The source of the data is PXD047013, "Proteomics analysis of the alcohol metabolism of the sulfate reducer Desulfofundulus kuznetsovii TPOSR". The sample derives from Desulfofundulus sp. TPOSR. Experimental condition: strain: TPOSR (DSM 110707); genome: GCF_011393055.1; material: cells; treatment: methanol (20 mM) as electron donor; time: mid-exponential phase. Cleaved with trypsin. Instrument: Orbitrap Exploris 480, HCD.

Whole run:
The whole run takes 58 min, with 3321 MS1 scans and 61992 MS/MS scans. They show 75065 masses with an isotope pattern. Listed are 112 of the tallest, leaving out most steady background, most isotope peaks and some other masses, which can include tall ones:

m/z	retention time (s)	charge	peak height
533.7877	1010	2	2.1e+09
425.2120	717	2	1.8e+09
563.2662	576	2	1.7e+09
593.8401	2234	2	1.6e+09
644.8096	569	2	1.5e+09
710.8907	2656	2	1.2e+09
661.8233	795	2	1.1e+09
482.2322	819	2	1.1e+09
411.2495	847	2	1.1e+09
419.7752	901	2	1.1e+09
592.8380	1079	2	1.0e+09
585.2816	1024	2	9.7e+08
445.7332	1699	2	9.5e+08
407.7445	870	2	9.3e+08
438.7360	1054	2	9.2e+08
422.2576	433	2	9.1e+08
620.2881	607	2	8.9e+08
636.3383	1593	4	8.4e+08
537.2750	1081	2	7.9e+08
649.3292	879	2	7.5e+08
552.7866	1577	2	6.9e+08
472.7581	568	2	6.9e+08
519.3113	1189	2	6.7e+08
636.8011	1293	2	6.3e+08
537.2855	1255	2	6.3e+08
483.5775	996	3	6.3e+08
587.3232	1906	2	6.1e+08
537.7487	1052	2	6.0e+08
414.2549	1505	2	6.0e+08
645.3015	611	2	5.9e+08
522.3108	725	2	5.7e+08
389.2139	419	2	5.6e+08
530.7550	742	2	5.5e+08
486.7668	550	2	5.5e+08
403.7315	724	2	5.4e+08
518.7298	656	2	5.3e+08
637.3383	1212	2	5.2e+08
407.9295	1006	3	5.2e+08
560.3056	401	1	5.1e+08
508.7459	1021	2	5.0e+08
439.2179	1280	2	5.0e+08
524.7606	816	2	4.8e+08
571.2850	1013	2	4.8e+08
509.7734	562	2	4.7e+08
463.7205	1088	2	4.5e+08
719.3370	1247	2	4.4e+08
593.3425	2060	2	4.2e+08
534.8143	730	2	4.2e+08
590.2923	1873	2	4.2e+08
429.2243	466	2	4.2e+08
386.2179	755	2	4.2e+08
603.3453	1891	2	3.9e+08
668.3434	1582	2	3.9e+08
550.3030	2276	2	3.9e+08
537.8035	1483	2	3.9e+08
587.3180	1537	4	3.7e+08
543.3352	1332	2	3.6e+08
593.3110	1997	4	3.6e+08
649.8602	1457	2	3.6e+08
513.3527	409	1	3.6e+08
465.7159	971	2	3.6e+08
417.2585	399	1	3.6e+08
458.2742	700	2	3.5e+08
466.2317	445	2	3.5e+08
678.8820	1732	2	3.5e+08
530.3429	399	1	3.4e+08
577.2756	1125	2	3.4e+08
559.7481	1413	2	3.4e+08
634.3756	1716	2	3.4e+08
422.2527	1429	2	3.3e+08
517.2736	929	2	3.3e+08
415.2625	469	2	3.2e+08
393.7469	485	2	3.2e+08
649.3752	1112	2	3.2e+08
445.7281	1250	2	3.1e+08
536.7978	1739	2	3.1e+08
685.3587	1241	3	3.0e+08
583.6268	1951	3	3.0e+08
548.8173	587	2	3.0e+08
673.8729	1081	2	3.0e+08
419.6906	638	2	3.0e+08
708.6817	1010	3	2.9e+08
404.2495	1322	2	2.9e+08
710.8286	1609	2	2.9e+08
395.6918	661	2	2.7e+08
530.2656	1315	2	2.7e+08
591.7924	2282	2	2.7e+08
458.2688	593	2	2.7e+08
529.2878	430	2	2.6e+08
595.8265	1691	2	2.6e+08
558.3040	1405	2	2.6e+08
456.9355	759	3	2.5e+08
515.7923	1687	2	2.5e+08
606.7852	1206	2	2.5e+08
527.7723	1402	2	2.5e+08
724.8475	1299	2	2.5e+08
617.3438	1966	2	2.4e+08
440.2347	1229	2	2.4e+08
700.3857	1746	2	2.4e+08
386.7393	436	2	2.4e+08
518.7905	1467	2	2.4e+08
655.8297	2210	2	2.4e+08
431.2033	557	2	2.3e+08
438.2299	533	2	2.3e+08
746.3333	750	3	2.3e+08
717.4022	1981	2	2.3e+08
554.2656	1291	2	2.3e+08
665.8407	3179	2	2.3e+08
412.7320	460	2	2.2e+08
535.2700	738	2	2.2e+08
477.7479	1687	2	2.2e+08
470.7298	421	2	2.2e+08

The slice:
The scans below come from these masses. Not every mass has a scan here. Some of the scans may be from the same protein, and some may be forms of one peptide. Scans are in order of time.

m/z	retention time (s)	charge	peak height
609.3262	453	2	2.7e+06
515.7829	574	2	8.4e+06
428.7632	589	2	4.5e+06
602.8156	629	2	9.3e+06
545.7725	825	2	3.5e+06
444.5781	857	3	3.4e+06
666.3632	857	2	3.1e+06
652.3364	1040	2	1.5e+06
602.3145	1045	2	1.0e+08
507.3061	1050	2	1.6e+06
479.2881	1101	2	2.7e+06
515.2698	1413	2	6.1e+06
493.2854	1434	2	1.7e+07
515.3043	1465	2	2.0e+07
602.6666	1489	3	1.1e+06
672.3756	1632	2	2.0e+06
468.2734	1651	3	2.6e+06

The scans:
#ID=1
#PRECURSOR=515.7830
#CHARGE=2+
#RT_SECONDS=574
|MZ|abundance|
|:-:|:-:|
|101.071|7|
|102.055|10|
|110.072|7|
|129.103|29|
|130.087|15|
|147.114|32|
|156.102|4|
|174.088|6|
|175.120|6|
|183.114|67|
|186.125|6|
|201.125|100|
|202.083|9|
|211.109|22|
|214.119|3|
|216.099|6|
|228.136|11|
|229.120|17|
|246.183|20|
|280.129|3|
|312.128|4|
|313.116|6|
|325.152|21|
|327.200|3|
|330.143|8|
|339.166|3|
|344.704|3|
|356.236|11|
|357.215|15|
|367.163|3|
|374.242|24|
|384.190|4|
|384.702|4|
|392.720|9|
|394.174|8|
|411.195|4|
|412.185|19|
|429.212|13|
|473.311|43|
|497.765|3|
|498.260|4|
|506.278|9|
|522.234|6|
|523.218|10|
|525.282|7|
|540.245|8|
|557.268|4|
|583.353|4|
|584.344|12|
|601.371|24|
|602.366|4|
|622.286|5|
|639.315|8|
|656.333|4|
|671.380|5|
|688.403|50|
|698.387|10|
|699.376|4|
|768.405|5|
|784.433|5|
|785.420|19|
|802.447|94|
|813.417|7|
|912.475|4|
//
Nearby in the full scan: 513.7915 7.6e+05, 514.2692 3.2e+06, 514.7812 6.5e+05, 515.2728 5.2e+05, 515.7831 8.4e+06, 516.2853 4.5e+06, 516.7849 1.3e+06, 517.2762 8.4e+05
Hits:
  EVNSQVQVK	0.99
Marked peaks:
* 101.07 = imm(Q)
* 102.06 = a1
* 129.10 = y1-H2O
* 130.09 = y1-NH3
* 147.11 = y1
* 174.09 = internal-NS-CO
* 186.13 = internal-VN-CO
* 201.13 = a2
* 202.08 = internal-NS
* 211.11 = b2-H2O
* 214.12 = internal-VN
* 216.10 = internal-SQ
* 228.14 = internal-QV
* 229.12 = b2
* 246.18 = y2
* 325.15 = b3-H2O
* 330.14 = internal-NSQ
* 344.70 = y6^2
* 357.22 = y3-NH3
* 374.24 = y3
* 392.72 = y7-H2O^2
* 412.19 = b4-H2O
* 429.21 = internal-VNSQ
* 473.31 = y4
* 540.25 = b5-H2O
* 584.34 = y5-NH3
* 601.37 = y5
* 639.32 = b6-H2O
* 671.38 = y6-NH3
* 688.40 = y6
* 784.43 = y7-H2O
* 785.42 = y7-NH3
* 802.45 = y7

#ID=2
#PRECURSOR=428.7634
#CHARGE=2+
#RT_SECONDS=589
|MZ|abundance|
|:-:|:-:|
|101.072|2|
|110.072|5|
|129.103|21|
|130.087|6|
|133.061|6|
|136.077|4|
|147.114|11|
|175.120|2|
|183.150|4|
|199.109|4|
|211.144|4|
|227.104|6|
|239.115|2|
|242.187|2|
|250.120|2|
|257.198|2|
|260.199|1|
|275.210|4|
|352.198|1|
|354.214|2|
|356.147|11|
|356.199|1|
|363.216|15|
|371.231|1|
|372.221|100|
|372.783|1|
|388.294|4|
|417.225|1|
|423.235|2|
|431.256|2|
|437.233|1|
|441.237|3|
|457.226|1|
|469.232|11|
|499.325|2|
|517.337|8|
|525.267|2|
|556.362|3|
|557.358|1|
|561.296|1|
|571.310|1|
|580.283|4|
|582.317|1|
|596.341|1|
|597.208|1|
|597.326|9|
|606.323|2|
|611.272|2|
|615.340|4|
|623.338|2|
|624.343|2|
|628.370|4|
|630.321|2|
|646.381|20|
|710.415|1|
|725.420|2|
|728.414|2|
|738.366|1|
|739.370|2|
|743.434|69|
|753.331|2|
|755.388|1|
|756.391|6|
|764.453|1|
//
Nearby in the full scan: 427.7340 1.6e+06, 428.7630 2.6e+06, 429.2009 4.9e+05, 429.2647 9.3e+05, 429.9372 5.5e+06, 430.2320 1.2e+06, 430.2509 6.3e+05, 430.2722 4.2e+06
Hits:
  IPEELKK	0.99
Marked peaks:
* 129.10 = y1-H2O
* 130.09 = y1-NH3
* 147.11 = y1
* 183.15 = a2
* 199.11 = internal-PE-CO
* 211.14 = b2
* 227.10 = internal-PE
* 242.19 = internal-LK
* 257.20 = y2-H2O
* 275.21 = y2
* 356.15 = internal-PEE
* 363.22 = y6-H2O^2
* 371.23 = internal-ELK
* 372.22 = y6^2
* 388.29 = y3
* 441.24 = a4
* 469.23 = b4
* 499.33 = y4-H2O
* 517.34 = y4
* 582.32 = b5
* 597.33 = internal-PEELK
* 628.37 = y5-H2O
* 646.38 = y5
* 710.42 = b6
* 725.42 = y6-H2O
* 743.43 = y6

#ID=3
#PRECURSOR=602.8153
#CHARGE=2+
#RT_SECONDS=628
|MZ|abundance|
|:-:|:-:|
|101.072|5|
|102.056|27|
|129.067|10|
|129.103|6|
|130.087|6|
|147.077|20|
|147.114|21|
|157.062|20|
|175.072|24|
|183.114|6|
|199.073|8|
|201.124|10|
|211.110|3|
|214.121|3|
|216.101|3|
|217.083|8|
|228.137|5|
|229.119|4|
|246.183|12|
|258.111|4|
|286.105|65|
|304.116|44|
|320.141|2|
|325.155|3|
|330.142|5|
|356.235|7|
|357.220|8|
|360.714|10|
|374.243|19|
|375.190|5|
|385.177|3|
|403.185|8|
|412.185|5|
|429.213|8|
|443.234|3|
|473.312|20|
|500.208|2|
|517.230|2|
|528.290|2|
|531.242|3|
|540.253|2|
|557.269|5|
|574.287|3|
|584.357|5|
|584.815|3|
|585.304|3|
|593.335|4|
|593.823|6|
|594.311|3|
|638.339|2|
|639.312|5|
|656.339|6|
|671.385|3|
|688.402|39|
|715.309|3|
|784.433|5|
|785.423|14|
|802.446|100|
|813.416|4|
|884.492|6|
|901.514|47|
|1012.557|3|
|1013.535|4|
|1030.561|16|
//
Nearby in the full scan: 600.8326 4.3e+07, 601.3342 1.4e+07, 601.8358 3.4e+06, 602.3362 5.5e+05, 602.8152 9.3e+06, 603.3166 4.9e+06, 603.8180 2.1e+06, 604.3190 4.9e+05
Relative to scan 1, the neutral mass is about 174.06 Da heavier. Recurring here: scan 1's y1, y2, y3, y4, y6 and y7. Moved by the same mass: that scan's b2 to 403.19 (b4 here).
Hits:
  SSEVNSQVQVK	0.99
Marked peaks:
* 101.07 = imm(Q)
* 102.06 = imm(E)
* 129.10 = y1-H2O
* 130.09 = y1-NH3
* 147.08 = a2
* 147.11 = y1
* 157.06 = b2-H2O
* 175.07 = b2
* 199.07 = internal-SE-H2O
* 201.12 = internal-EV-CO
* 211.11 = internal-EV-H2O
* 214.12 = internal-VN
* 216.10 = internal-SQ
* 217.08 = internal-SE
* 228.14 = internal-QV
* 229.12 = internal-EV
* 246.18 = y2
* 286.11 = b3-H2O
* 304.12 = b3
* 330.14 = internal-NSQ
* 374.24 = y3
* 375.19 = a4
* 385.18 = b4-H2O
* 403.19 = b4
* 429.21 = internal-VNSQ
* 473.31 = y4
* 517.23 = b5
* 688.40 = y6
* 784.43 = y7-H2O
* 785.42 = y7-NH3
* 802.45 = y7
* 884.49 = y8-NH3
* 901.51 = y8
* 1012.56 = y9-H2O
* 1013.54 = y9-NH3
* 1030.56 = y9

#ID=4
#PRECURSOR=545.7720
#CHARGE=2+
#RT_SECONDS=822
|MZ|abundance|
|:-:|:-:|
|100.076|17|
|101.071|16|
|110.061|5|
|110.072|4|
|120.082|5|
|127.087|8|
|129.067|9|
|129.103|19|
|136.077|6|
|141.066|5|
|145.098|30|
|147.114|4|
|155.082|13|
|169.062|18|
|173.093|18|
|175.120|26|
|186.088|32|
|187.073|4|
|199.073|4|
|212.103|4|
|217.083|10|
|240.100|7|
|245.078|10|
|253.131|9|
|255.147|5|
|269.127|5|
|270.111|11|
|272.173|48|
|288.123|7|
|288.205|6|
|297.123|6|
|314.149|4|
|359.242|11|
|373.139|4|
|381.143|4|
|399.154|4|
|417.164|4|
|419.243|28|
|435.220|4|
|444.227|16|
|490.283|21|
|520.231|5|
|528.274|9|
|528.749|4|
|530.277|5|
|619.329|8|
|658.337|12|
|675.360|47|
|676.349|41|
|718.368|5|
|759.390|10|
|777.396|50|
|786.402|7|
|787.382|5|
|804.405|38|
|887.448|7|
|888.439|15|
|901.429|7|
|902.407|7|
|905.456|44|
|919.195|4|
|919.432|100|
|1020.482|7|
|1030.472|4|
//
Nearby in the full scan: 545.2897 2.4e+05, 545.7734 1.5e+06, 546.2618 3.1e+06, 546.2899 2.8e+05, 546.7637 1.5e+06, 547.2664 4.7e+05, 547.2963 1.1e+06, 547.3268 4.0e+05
Hits:
  GQQTGEMALR	0.99
Marked peaks:
* 101.07 = imm(Q)
* 169.06 = b2-NH3
* 175.12 = y1
* 186.09 = b2
* 270.11 = internal-TGE-H2O
* 288.12 = internal-TGE
* 288.21 = y2
* 297.12 = b3-NH3
* 314.15 = b3
* 359.24 = y3
* 444.23 = y8-H2O^2
* 490.28 = y4
* 619.33 = y5
* 658.34 = y6-H2O
* 676.35 = y6
* 759.39 = y7-H2O
* 777.40 = y7
* 887.45 = y8-H2O
* 905.46 = y8

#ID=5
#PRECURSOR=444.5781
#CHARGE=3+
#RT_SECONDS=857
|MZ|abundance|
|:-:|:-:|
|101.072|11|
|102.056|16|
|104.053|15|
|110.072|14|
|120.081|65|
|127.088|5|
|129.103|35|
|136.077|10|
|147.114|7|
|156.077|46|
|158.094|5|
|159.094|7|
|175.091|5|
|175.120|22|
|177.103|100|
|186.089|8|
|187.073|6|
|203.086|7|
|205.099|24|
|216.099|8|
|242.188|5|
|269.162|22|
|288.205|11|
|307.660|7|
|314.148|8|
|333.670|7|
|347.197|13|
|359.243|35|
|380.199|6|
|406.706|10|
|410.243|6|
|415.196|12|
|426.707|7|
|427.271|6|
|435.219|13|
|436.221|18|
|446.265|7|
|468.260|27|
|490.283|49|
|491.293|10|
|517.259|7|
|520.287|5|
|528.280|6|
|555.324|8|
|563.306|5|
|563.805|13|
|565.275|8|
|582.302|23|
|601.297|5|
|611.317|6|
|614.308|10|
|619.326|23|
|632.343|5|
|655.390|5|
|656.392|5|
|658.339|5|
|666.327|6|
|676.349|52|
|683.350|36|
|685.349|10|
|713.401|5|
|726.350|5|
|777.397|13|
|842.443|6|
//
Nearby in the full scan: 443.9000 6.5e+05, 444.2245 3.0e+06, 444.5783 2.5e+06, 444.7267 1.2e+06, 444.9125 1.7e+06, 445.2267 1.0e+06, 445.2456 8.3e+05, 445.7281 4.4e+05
Against scan 4, the neutral mass is about 241.18 Da heavier. The peaks in common include scan 4's y1, y2, y3, y4, y5, y6 and y7. Shifted by that mass: that scan's b2 to 427.27 (b4 here), b3 to 555.32 (b5 here).
Hits:
  KLGQQTGEMALR	0.99
Marked peaks:
* 101.07 = imm(Q)
* 102.06 = imm(E)
* 104.05 = imm(M)
* 158.09 = y1-NH3
* 175.12 = y1
* 242.19 = b2
* 269.16 = b5-H2O^2
* 288.21 = y2
* 314.15 = internal-GQQ
* 359.24 = y3
* 380.20 = y7-H2O^2
* 410.24 = b4-NH3
* 415.20 = internal-GQQT
* 427.27 = b4
* 490.28 = y4
* 517.26 = y9^2
* 555.32 = b5
* 619.33 = y5
* 658.34 = y6-H2O
* 676.35 = y6
* 713.40 = b7
* 777.40 = y7
* 842.44 = b8

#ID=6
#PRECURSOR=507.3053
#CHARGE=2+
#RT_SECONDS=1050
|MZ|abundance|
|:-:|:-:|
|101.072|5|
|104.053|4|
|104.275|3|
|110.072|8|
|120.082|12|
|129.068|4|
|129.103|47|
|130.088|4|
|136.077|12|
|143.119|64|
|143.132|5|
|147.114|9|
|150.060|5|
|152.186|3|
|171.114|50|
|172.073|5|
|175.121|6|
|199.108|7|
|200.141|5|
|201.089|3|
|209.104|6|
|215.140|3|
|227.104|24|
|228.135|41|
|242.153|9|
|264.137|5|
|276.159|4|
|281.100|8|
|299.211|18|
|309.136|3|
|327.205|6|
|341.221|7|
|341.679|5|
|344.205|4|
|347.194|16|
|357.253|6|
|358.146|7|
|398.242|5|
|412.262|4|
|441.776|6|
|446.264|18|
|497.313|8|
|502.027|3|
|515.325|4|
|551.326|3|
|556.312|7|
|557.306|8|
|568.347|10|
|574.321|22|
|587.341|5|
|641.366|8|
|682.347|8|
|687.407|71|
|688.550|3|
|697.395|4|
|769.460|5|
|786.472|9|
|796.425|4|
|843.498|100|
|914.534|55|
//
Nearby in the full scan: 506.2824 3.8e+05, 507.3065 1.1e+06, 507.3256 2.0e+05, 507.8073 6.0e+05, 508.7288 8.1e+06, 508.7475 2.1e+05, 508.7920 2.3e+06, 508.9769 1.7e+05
Hits:
  VAGVIQVAEK	0.99
Marked peaks:
* 101.07 = imm(Q)
* 129.07 = internal-AG
* 129.10 = y1-H2O
* 130.09 = y1-NH3
* 143.12 = a2
* 147.11 = y1
* 171.11 = b2
* 200.14 = a3
* 201.09 = internal-AE
* 228.14 = b3
* 242.15 = internal-IQ
* 276.16 = y2
* 299.21 = a4
* 327.21 = b4
* 341.22 = internal-VIQ
* 344.21 = y6^2
* 347.19 = y3
* 398.24 = internal-GVIQ
* 446.26 = y4
* 551.33 = b6-NH3
* 556.31 = y5-H2O
* 568.35 = b6
* 574.32 = y5
* 687.41 = y6
* 769.46 = y7-NH3
* 786.47 = y7
* 843.50 = y8
* 914.53 = y9

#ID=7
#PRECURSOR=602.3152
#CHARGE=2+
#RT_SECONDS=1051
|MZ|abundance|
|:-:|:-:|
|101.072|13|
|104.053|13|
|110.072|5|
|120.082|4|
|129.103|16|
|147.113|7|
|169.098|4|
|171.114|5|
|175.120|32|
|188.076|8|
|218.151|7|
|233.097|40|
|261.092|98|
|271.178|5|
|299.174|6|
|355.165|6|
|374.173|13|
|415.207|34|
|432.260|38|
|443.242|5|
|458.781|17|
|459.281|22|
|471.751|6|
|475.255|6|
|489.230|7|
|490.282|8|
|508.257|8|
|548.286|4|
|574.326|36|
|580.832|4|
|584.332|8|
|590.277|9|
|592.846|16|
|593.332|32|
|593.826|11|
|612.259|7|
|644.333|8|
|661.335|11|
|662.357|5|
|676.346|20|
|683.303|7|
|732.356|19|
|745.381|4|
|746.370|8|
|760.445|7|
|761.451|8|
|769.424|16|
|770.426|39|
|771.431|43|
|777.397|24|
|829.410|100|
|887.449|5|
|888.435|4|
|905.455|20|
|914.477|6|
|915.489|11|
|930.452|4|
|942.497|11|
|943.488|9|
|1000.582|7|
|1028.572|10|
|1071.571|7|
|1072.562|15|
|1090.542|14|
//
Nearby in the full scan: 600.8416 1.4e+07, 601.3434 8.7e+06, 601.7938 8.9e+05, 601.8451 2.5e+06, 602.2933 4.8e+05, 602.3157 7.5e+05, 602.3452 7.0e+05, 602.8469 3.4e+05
Relative to scan 4, the neutral mass is about 113.09 Da heavier. Shared peaks include scan 4's y1, y4, y6, y7 and y8. Moved by the same mass: scan 4's b2 to 299.17 (b3 here).
Hits:
  LGQQTGEMALR	0.99
Marked peaks:
* 101.07 = imm(Q)
* 104.05 = imm(M)
* 171.11 = b2
* 175.12 = y1
* 271.18 = a3
* 299.17 = b3
* 490.28 = y4
* 508.26 = y9-H2O^2
* 676.35 = y6
* 777.40 = y7
* 887.45 = y8-H2O
* 888.44 = y8-NH3
* 905.46 = y8
* 1090.54 = y10

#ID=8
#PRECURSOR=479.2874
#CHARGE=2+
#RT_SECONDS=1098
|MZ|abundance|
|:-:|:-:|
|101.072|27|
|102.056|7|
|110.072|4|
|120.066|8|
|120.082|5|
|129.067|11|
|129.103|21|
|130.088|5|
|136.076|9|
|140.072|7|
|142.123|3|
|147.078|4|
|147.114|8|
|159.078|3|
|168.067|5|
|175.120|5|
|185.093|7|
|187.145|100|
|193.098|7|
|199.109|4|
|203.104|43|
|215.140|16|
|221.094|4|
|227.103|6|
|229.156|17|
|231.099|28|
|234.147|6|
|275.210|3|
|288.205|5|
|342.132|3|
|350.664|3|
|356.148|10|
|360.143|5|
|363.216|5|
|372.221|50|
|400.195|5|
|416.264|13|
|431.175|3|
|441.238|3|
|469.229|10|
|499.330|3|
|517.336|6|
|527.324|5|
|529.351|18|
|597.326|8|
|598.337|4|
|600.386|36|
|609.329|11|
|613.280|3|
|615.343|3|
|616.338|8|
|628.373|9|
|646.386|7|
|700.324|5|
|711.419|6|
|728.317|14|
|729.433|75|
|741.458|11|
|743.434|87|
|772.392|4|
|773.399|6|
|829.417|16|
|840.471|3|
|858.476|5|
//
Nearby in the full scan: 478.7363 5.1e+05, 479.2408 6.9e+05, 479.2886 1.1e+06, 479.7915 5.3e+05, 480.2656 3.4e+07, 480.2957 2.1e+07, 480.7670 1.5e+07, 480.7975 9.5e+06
Against scan 2, this peptide measures about 101.05 Da heavier. Recurring here: that scan's y1, y2, y4, y5, y6 and y6^2.
Hits:
  TIPEELKK	0.98
Marked peaks:
* 102.06 = imm(E)
* 129.10 = y1-H2O
* 130.09 = y1-NH3
* 147.11 = y1
* 187.15 = a2
* 215.14 = b2
* 275.21 = y2
* 356.15 = internal-PEE
* 363.22 = y6-H2O^2
* 372.22 = y6^2
* 441.24 = b4
* 469.23 = internal-IPEE
* 499.33 = y4-H2O
* 517.34 = y4
* 597.33 = internal-PEELK
* 628.37 = y5-H2O
* 646.39 = y5
* 743.43 = y6

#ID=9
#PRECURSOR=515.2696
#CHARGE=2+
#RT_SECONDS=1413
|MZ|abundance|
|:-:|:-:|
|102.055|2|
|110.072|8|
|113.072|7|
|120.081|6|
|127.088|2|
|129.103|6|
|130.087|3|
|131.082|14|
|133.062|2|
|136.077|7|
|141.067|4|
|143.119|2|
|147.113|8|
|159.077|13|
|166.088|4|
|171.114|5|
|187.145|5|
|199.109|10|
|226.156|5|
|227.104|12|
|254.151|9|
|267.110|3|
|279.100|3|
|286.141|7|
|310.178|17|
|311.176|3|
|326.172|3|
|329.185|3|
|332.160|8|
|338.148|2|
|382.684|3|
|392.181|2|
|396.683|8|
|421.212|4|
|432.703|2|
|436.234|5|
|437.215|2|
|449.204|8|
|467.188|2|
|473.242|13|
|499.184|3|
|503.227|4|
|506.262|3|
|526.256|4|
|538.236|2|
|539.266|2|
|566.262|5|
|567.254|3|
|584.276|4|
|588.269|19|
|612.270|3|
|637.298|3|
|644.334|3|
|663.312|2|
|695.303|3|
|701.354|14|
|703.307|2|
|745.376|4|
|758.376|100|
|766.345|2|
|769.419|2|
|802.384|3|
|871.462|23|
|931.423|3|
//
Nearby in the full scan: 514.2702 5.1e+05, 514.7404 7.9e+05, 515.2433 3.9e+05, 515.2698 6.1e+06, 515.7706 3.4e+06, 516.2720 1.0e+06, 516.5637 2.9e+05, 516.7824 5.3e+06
Hits:
  GTIGIDYYK	0.99
Marked peaks:
* 129.10 = y1-H2O
* 130.09 = y1-NH3
* 131.08 = a2
* 136.08 = imm(Y)
* 141.07 = b2-H2O
* 143.12 = internal-IG-CO
* 147.11 = y1
* 159.08 = b2
* 171.11 = internal-IG
* 254.15 = b3-H2O
* 279.10 = internal-DY
* 286.14 = internal-GID
* 310.18 = y2
* 311.18 = b4-H2O
* 329.19 = b4
* 392.18 = internal-IDY
* 436.23 = y7^2
* 449.20 = internal-GIDY
* 473.24 = y3
* 506.26 = prec-H2O^2
* 588.27 = y4
* 701.35 = y5
* 758.38 = y6
* 871.46 = y7

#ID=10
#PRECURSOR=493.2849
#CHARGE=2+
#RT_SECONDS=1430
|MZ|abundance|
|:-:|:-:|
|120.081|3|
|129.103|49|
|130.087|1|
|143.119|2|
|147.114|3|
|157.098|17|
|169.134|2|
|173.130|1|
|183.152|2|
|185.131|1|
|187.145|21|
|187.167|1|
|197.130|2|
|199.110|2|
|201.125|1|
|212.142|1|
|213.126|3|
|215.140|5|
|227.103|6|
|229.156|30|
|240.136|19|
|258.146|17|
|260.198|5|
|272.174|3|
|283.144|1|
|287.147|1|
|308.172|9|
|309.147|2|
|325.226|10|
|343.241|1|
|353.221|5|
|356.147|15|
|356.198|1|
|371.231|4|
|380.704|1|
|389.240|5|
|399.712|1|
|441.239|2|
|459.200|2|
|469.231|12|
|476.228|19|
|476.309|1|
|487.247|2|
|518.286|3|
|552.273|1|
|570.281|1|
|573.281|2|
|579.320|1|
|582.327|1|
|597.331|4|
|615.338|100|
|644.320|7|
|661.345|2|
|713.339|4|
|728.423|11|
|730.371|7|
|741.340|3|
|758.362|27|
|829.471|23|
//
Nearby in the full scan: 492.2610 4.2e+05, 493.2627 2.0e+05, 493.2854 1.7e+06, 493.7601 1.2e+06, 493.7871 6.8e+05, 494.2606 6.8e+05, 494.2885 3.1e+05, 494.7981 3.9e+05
Hits:
  GVTIPEELK	0.99
Marked peaks:
* 129.10 = a2
* 130.09 = y1-NH3
* 147.11 = y1
* 157.10 = b2
* 173.13 = internal-VT-CO
* 187.15 = internal-TI-CO
* 197.13 = internal-TI-H2O
* 199.11 = internal-PE-CO
* 201.13 = internal-VT
* 215.14 = internal-TI
* 227.10 = internal-PE
* 240.14 = b3-H2O
* 258.15 = b3
* 260.20 = y2
* 308.17 = y5^2
* 353.22 = b4-H2O
* 356.15 = internal-PEE
* 356.20 = y6-NH3^2
* 371.23 = b4
* 389.24 = y3
* 441.24 = internal-TIPE
* 469.23 = internal-IPEE
* 518.29 = y4
* 579.32 = b6-H2O
* 597.33 = b6
* 615.34 = y5
* 728.42 = y6
* 829.47 = y7

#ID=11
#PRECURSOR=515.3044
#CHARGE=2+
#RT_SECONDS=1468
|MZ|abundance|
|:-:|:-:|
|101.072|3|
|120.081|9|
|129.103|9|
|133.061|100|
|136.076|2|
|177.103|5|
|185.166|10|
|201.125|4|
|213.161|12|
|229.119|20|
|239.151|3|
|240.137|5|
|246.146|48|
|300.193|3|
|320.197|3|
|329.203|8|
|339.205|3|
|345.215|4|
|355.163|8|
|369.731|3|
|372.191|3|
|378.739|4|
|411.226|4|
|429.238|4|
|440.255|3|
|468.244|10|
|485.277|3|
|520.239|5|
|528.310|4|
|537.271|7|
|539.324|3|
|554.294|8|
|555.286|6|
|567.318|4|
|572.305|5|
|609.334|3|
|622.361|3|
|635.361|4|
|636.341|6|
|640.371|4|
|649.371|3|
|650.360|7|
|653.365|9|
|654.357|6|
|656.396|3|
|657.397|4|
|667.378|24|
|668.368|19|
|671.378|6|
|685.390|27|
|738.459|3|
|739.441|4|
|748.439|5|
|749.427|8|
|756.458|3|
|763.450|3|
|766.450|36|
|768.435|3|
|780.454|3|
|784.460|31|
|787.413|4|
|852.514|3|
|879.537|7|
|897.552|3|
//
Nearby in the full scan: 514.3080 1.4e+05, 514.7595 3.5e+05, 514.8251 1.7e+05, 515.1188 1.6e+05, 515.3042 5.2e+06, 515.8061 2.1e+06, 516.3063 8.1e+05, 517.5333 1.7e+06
Hits:
  QKDLSIVLN	0.99
Marked peaks:
* 101.07 = a1
* 133.06 = y1
* 185.17 = internal-IV-CO
* 201.13 = internal-LS
* 213.16 = internal-IV
* 229.12 = y2-NH3
* 239.15 = b2-H2O
* 240.14 = b2-NH3
* 246.15 = y2
* 300.19 = internal-SIV
* 345.22 = y3
* 355.16 = b3-NH3
* 372.19 = b3
* 429.24 = internal-DLSI
* 468.24 = b4-NH3
* 485.28 = b4
* 528.31 = y5-NH3
* 554.29 = b5-H2O
* 555.29 = b5-NH3
* 572.31 = b5
* 657.40 = a6
* 667.38 = b6-H2O
* 668.37 = b6-NH3
* 685.39 = b6
* 766.45 = b7-H2O
* 784.46 = b7
* 879.54 = b8-H2O
* 897.55 = b8

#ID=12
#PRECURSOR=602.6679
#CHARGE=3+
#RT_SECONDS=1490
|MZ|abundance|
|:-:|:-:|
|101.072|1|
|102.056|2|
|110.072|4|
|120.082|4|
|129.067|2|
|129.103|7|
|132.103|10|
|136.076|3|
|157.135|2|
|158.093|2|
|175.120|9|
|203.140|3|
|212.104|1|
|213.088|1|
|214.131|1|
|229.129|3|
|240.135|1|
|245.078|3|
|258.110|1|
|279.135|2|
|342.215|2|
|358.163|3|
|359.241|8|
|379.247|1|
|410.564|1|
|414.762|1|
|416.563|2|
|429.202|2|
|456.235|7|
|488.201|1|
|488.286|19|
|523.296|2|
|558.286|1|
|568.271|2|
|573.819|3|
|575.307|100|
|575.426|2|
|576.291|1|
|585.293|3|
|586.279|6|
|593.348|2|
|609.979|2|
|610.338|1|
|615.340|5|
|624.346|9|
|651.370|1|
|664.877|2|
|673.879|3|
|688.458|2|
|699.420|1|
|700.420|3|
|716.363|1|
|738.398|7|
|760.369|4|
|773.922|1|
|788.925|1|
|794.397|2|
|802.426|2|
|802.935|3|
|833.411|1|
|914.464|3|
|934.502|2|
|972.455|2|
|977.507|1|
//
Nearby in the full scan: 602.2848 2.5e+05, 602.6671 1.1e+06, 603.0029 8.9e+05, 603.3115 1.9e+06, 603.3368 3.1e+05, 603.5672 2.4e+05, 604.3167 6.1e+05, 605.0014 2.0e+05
Hits:
  HKLPVIAGESNTVEAGAL	0.99
Marked peaks:
* 102.06 = imm(E)
* 110.07 = imm(H)
* 132.10 = y1
* 203.14 = y2
* 379.25 = b3
* 573.82 = b11^2
* 615.34 = b12-H2O^2
* 624.35 = b12^2
* 664.88 = b13-H2O^2
* 673.88 = b13^2
* 688.46 = b6
* 738.40 = b14^2
* 773.92 = b15^2
* 802.43 = b16^2
* 802.94 = b16^2+i
* 972.46 = y10-H2O

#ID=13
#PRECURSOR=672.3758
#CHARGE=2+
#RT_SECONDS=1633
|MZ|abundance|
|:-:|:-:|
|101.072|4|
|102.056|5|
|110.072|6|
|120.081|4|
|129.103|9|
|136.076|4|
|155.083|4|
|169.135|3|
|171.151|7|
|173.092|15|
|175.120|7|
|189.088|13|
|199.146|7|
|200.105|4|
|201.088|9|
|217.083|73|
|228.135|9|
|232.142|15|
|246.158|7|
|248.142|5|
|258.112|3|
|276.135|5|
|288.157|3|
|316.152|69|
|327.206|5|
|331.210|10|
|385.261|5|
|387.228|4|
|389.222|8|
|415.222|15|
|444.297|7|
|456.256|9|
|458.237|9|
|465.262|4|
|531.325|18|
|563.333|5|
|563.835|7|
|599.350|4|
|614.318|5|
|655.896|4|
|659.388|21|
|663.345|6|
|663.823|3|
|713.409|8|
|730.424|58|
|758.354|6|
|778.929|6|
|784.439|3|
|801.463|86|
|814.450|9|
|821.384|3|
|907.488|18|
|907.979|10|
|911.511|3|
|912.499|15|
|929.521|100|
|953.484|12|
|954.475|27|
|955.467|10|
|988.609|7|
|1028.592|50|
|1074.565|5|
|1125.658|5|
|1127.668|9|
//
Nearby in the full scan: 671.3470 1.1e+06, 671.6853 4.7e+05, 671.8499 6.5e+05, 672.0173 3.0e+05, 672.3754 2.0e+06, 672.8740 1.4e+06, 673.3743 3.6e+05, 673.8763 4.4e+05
Hits:
  SEVVQAAQSLVGR	0.90
Marked peaks:
* 101.07 = imm(Q)
* 102.06 = imm(E)
* 171.15 = internal-VV-CO
* 175.12 = y1
* 189.09 = a2
* 199.15 = internal-VV
* 200.11 = internal-QA
* 217.08 = b2
* 228.14 = internal-VQ
* 232.14 = y2
* 288.16 = a3
* 316.15 = b3
* 327.21 = internal-VVQ
* 331.21 = y3
* 387.23 = a4
* 415.22 = b4
* 444.30 = y4
* 456.26 = y9-H2O^2
* 465.26 = y9^2
* 531.33 = y5
* 614.32 = b6
* 659.39 = y6
* 730.42 = y7
* 784.44 = y8-NH3
* 801.46 = y8
* 911.51 = y9-H2O
* 912.50 = y9-NH3
* 929.52 = y9
* 1028.59 = y10
* 1127.67 = y11

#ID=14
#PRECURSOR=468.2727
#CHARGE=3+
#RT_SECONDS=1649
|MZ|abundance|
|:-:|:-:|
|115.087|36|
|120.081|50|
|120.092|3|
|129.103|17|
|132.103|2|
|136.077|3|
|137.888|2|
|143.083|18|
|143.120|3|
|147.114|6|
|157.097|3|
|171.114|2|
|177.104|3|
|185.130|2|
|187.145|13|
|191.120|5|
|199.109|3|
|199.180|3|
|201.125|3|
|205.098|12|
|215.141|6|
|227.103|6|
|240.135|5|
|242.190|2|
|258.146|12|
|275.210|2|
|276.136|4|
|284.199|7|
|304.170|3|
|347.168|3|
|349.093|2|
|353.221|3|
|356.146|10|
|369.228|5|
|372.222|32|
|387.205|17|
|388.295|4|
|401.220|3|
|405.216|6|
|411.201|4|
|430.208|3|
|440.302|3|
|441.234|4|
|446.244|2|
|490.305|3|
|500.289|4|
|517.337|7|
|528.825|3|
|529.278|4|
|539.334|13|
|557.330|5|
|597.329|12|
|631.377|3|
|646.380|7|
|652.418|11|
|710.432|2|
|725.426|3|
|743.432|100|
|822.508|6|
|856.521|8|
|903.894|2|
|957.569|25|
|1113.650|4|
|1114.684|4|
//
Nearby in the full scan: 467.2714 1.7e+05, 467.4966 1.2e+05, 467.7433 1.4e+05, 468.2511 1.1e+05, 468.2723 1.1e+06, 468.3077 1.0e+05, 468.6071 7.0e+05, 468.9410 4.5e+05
Relative to scan 8, this peptide measures about 445.24 Da heavier. Shared peaks include scan 8's y1, y2, y4, y5, y6 and y6^2.
Hits:
  AAFGVTIPEELKK	0.99
Marked peaks:
* 115.09 = a2
* 120.08 = imm(F)
* 129.10 = y1-H2O
* 143.08 = b2
* 147.11 = y1
* 157.10 = internal-GV
* 177.10 = internal-FG-CO
* 187.15 = internal-TI-CO
* 199.11 = internal-PE-CO
* 201.13 = internal-VT
* 205.10 = internal-FG
* 215.14 = internal-TI
* 227.10 = internal-PE
* 240.14 = internal-GVT-H2O
* 242.19 = internal-LK
* 258.15 = internal-GVT
* 275.21 = y2
* 276.14 = internal-AFG
* 304.17 = internal-FGV
* 356.15 = internal-PEE
* 372.22 = y6^2
* 388.30 = y3
* 405.22 = internal-FGVT
* 446.24 = b5
* 517.34 = y4
* 528.83 = y9^2
* 529.28 = b6-H2O
* 557.33 = y10^2
* 597.33 = internal-PEELK
* 646.38 = y5
* 725.43 = y6-H2O
* 743.43 = y6
* 856.52 = y7
* 957.57 = y8
* 1113.65 = y10

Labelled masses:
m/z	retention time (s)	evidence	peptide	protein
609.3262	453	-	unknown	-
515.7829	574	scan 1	EVNSQVQVK	Putative ABC transport system substrate-binding protein (A0A1M6JRJ3)
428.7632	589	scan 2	IPEELKK	Putative ABC transport system substrate-binding protein (A0A1M6JRJ3)
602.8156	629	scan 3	SSEVNSQVQVK	Putative ABC transport system substrate-binding protein (A0A1M6JRJ3)
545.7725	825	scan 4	GQQTGEMALR	Putative ABC transport system substrate-binding protein (A0A1M6JRJ3)
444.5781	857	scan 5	KLGQQTGEMALR	Putative ABC transport system substrate-binding protein (A0A1M6JRJ3)
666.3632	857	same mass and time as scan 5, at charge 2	KLGQQTGEMALR	Putative ABC transport system substrate-binding protein (A0A1M6JRJ3)
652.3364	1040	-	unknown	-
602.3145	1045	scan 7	LGQQTGEMALR	Putative ABC transport system substrate-binding protein (A0A1M6JRJ3)
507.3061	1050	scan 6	VAGVIQVAEK	Putative ABC transport system substrate-binding protein (A0A1M6JRJ3)
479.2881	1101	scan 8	TIPEELKK	Putative ABC transport system substrate-binding protein (A0A1M6JRJ3)
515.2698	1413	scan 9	GTIGIDYYK	Putative ABC transport system substrate-binding protein (A0A1M6JRJ3)
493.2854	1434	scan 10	GVTIPEELK	Putative ABC transport system substrate-binding protein (A0A1M6JRJ3)
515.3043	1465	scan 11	QKDLSIVLN	Putative ABC transport system substrate-binding protein (A0A1M6JRJ3)
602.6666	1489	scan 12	HKLPVIAGESNTVEAGAL	Putative ABC transport system substrate-binding protein (A0A1M6JRJ3)
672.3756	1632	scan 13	SEVVQAAQSLVGR	Putative ABC transport system substrate-binding protein (A0A1M6JRJ3)
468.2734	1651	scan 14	AAFGVTIPEELKK	Putative ABC transport system substrate-binding protein (A0A1M6JRJ3)

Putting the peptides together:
- Scans 1, 2, 3, 4, 5, 6, 7, 8, 9, 10, 11, 12, 13 and 14: 14 peptides of Putative ABC transport system substrate-binding protein (SAMN02745219_02680, A0A1M6JRJ3, Desulfofundulus thermosubterraneus). These scans cover residues 176-186, 208-220, 236-283, 298-306 and 311-323 of its 330 residues.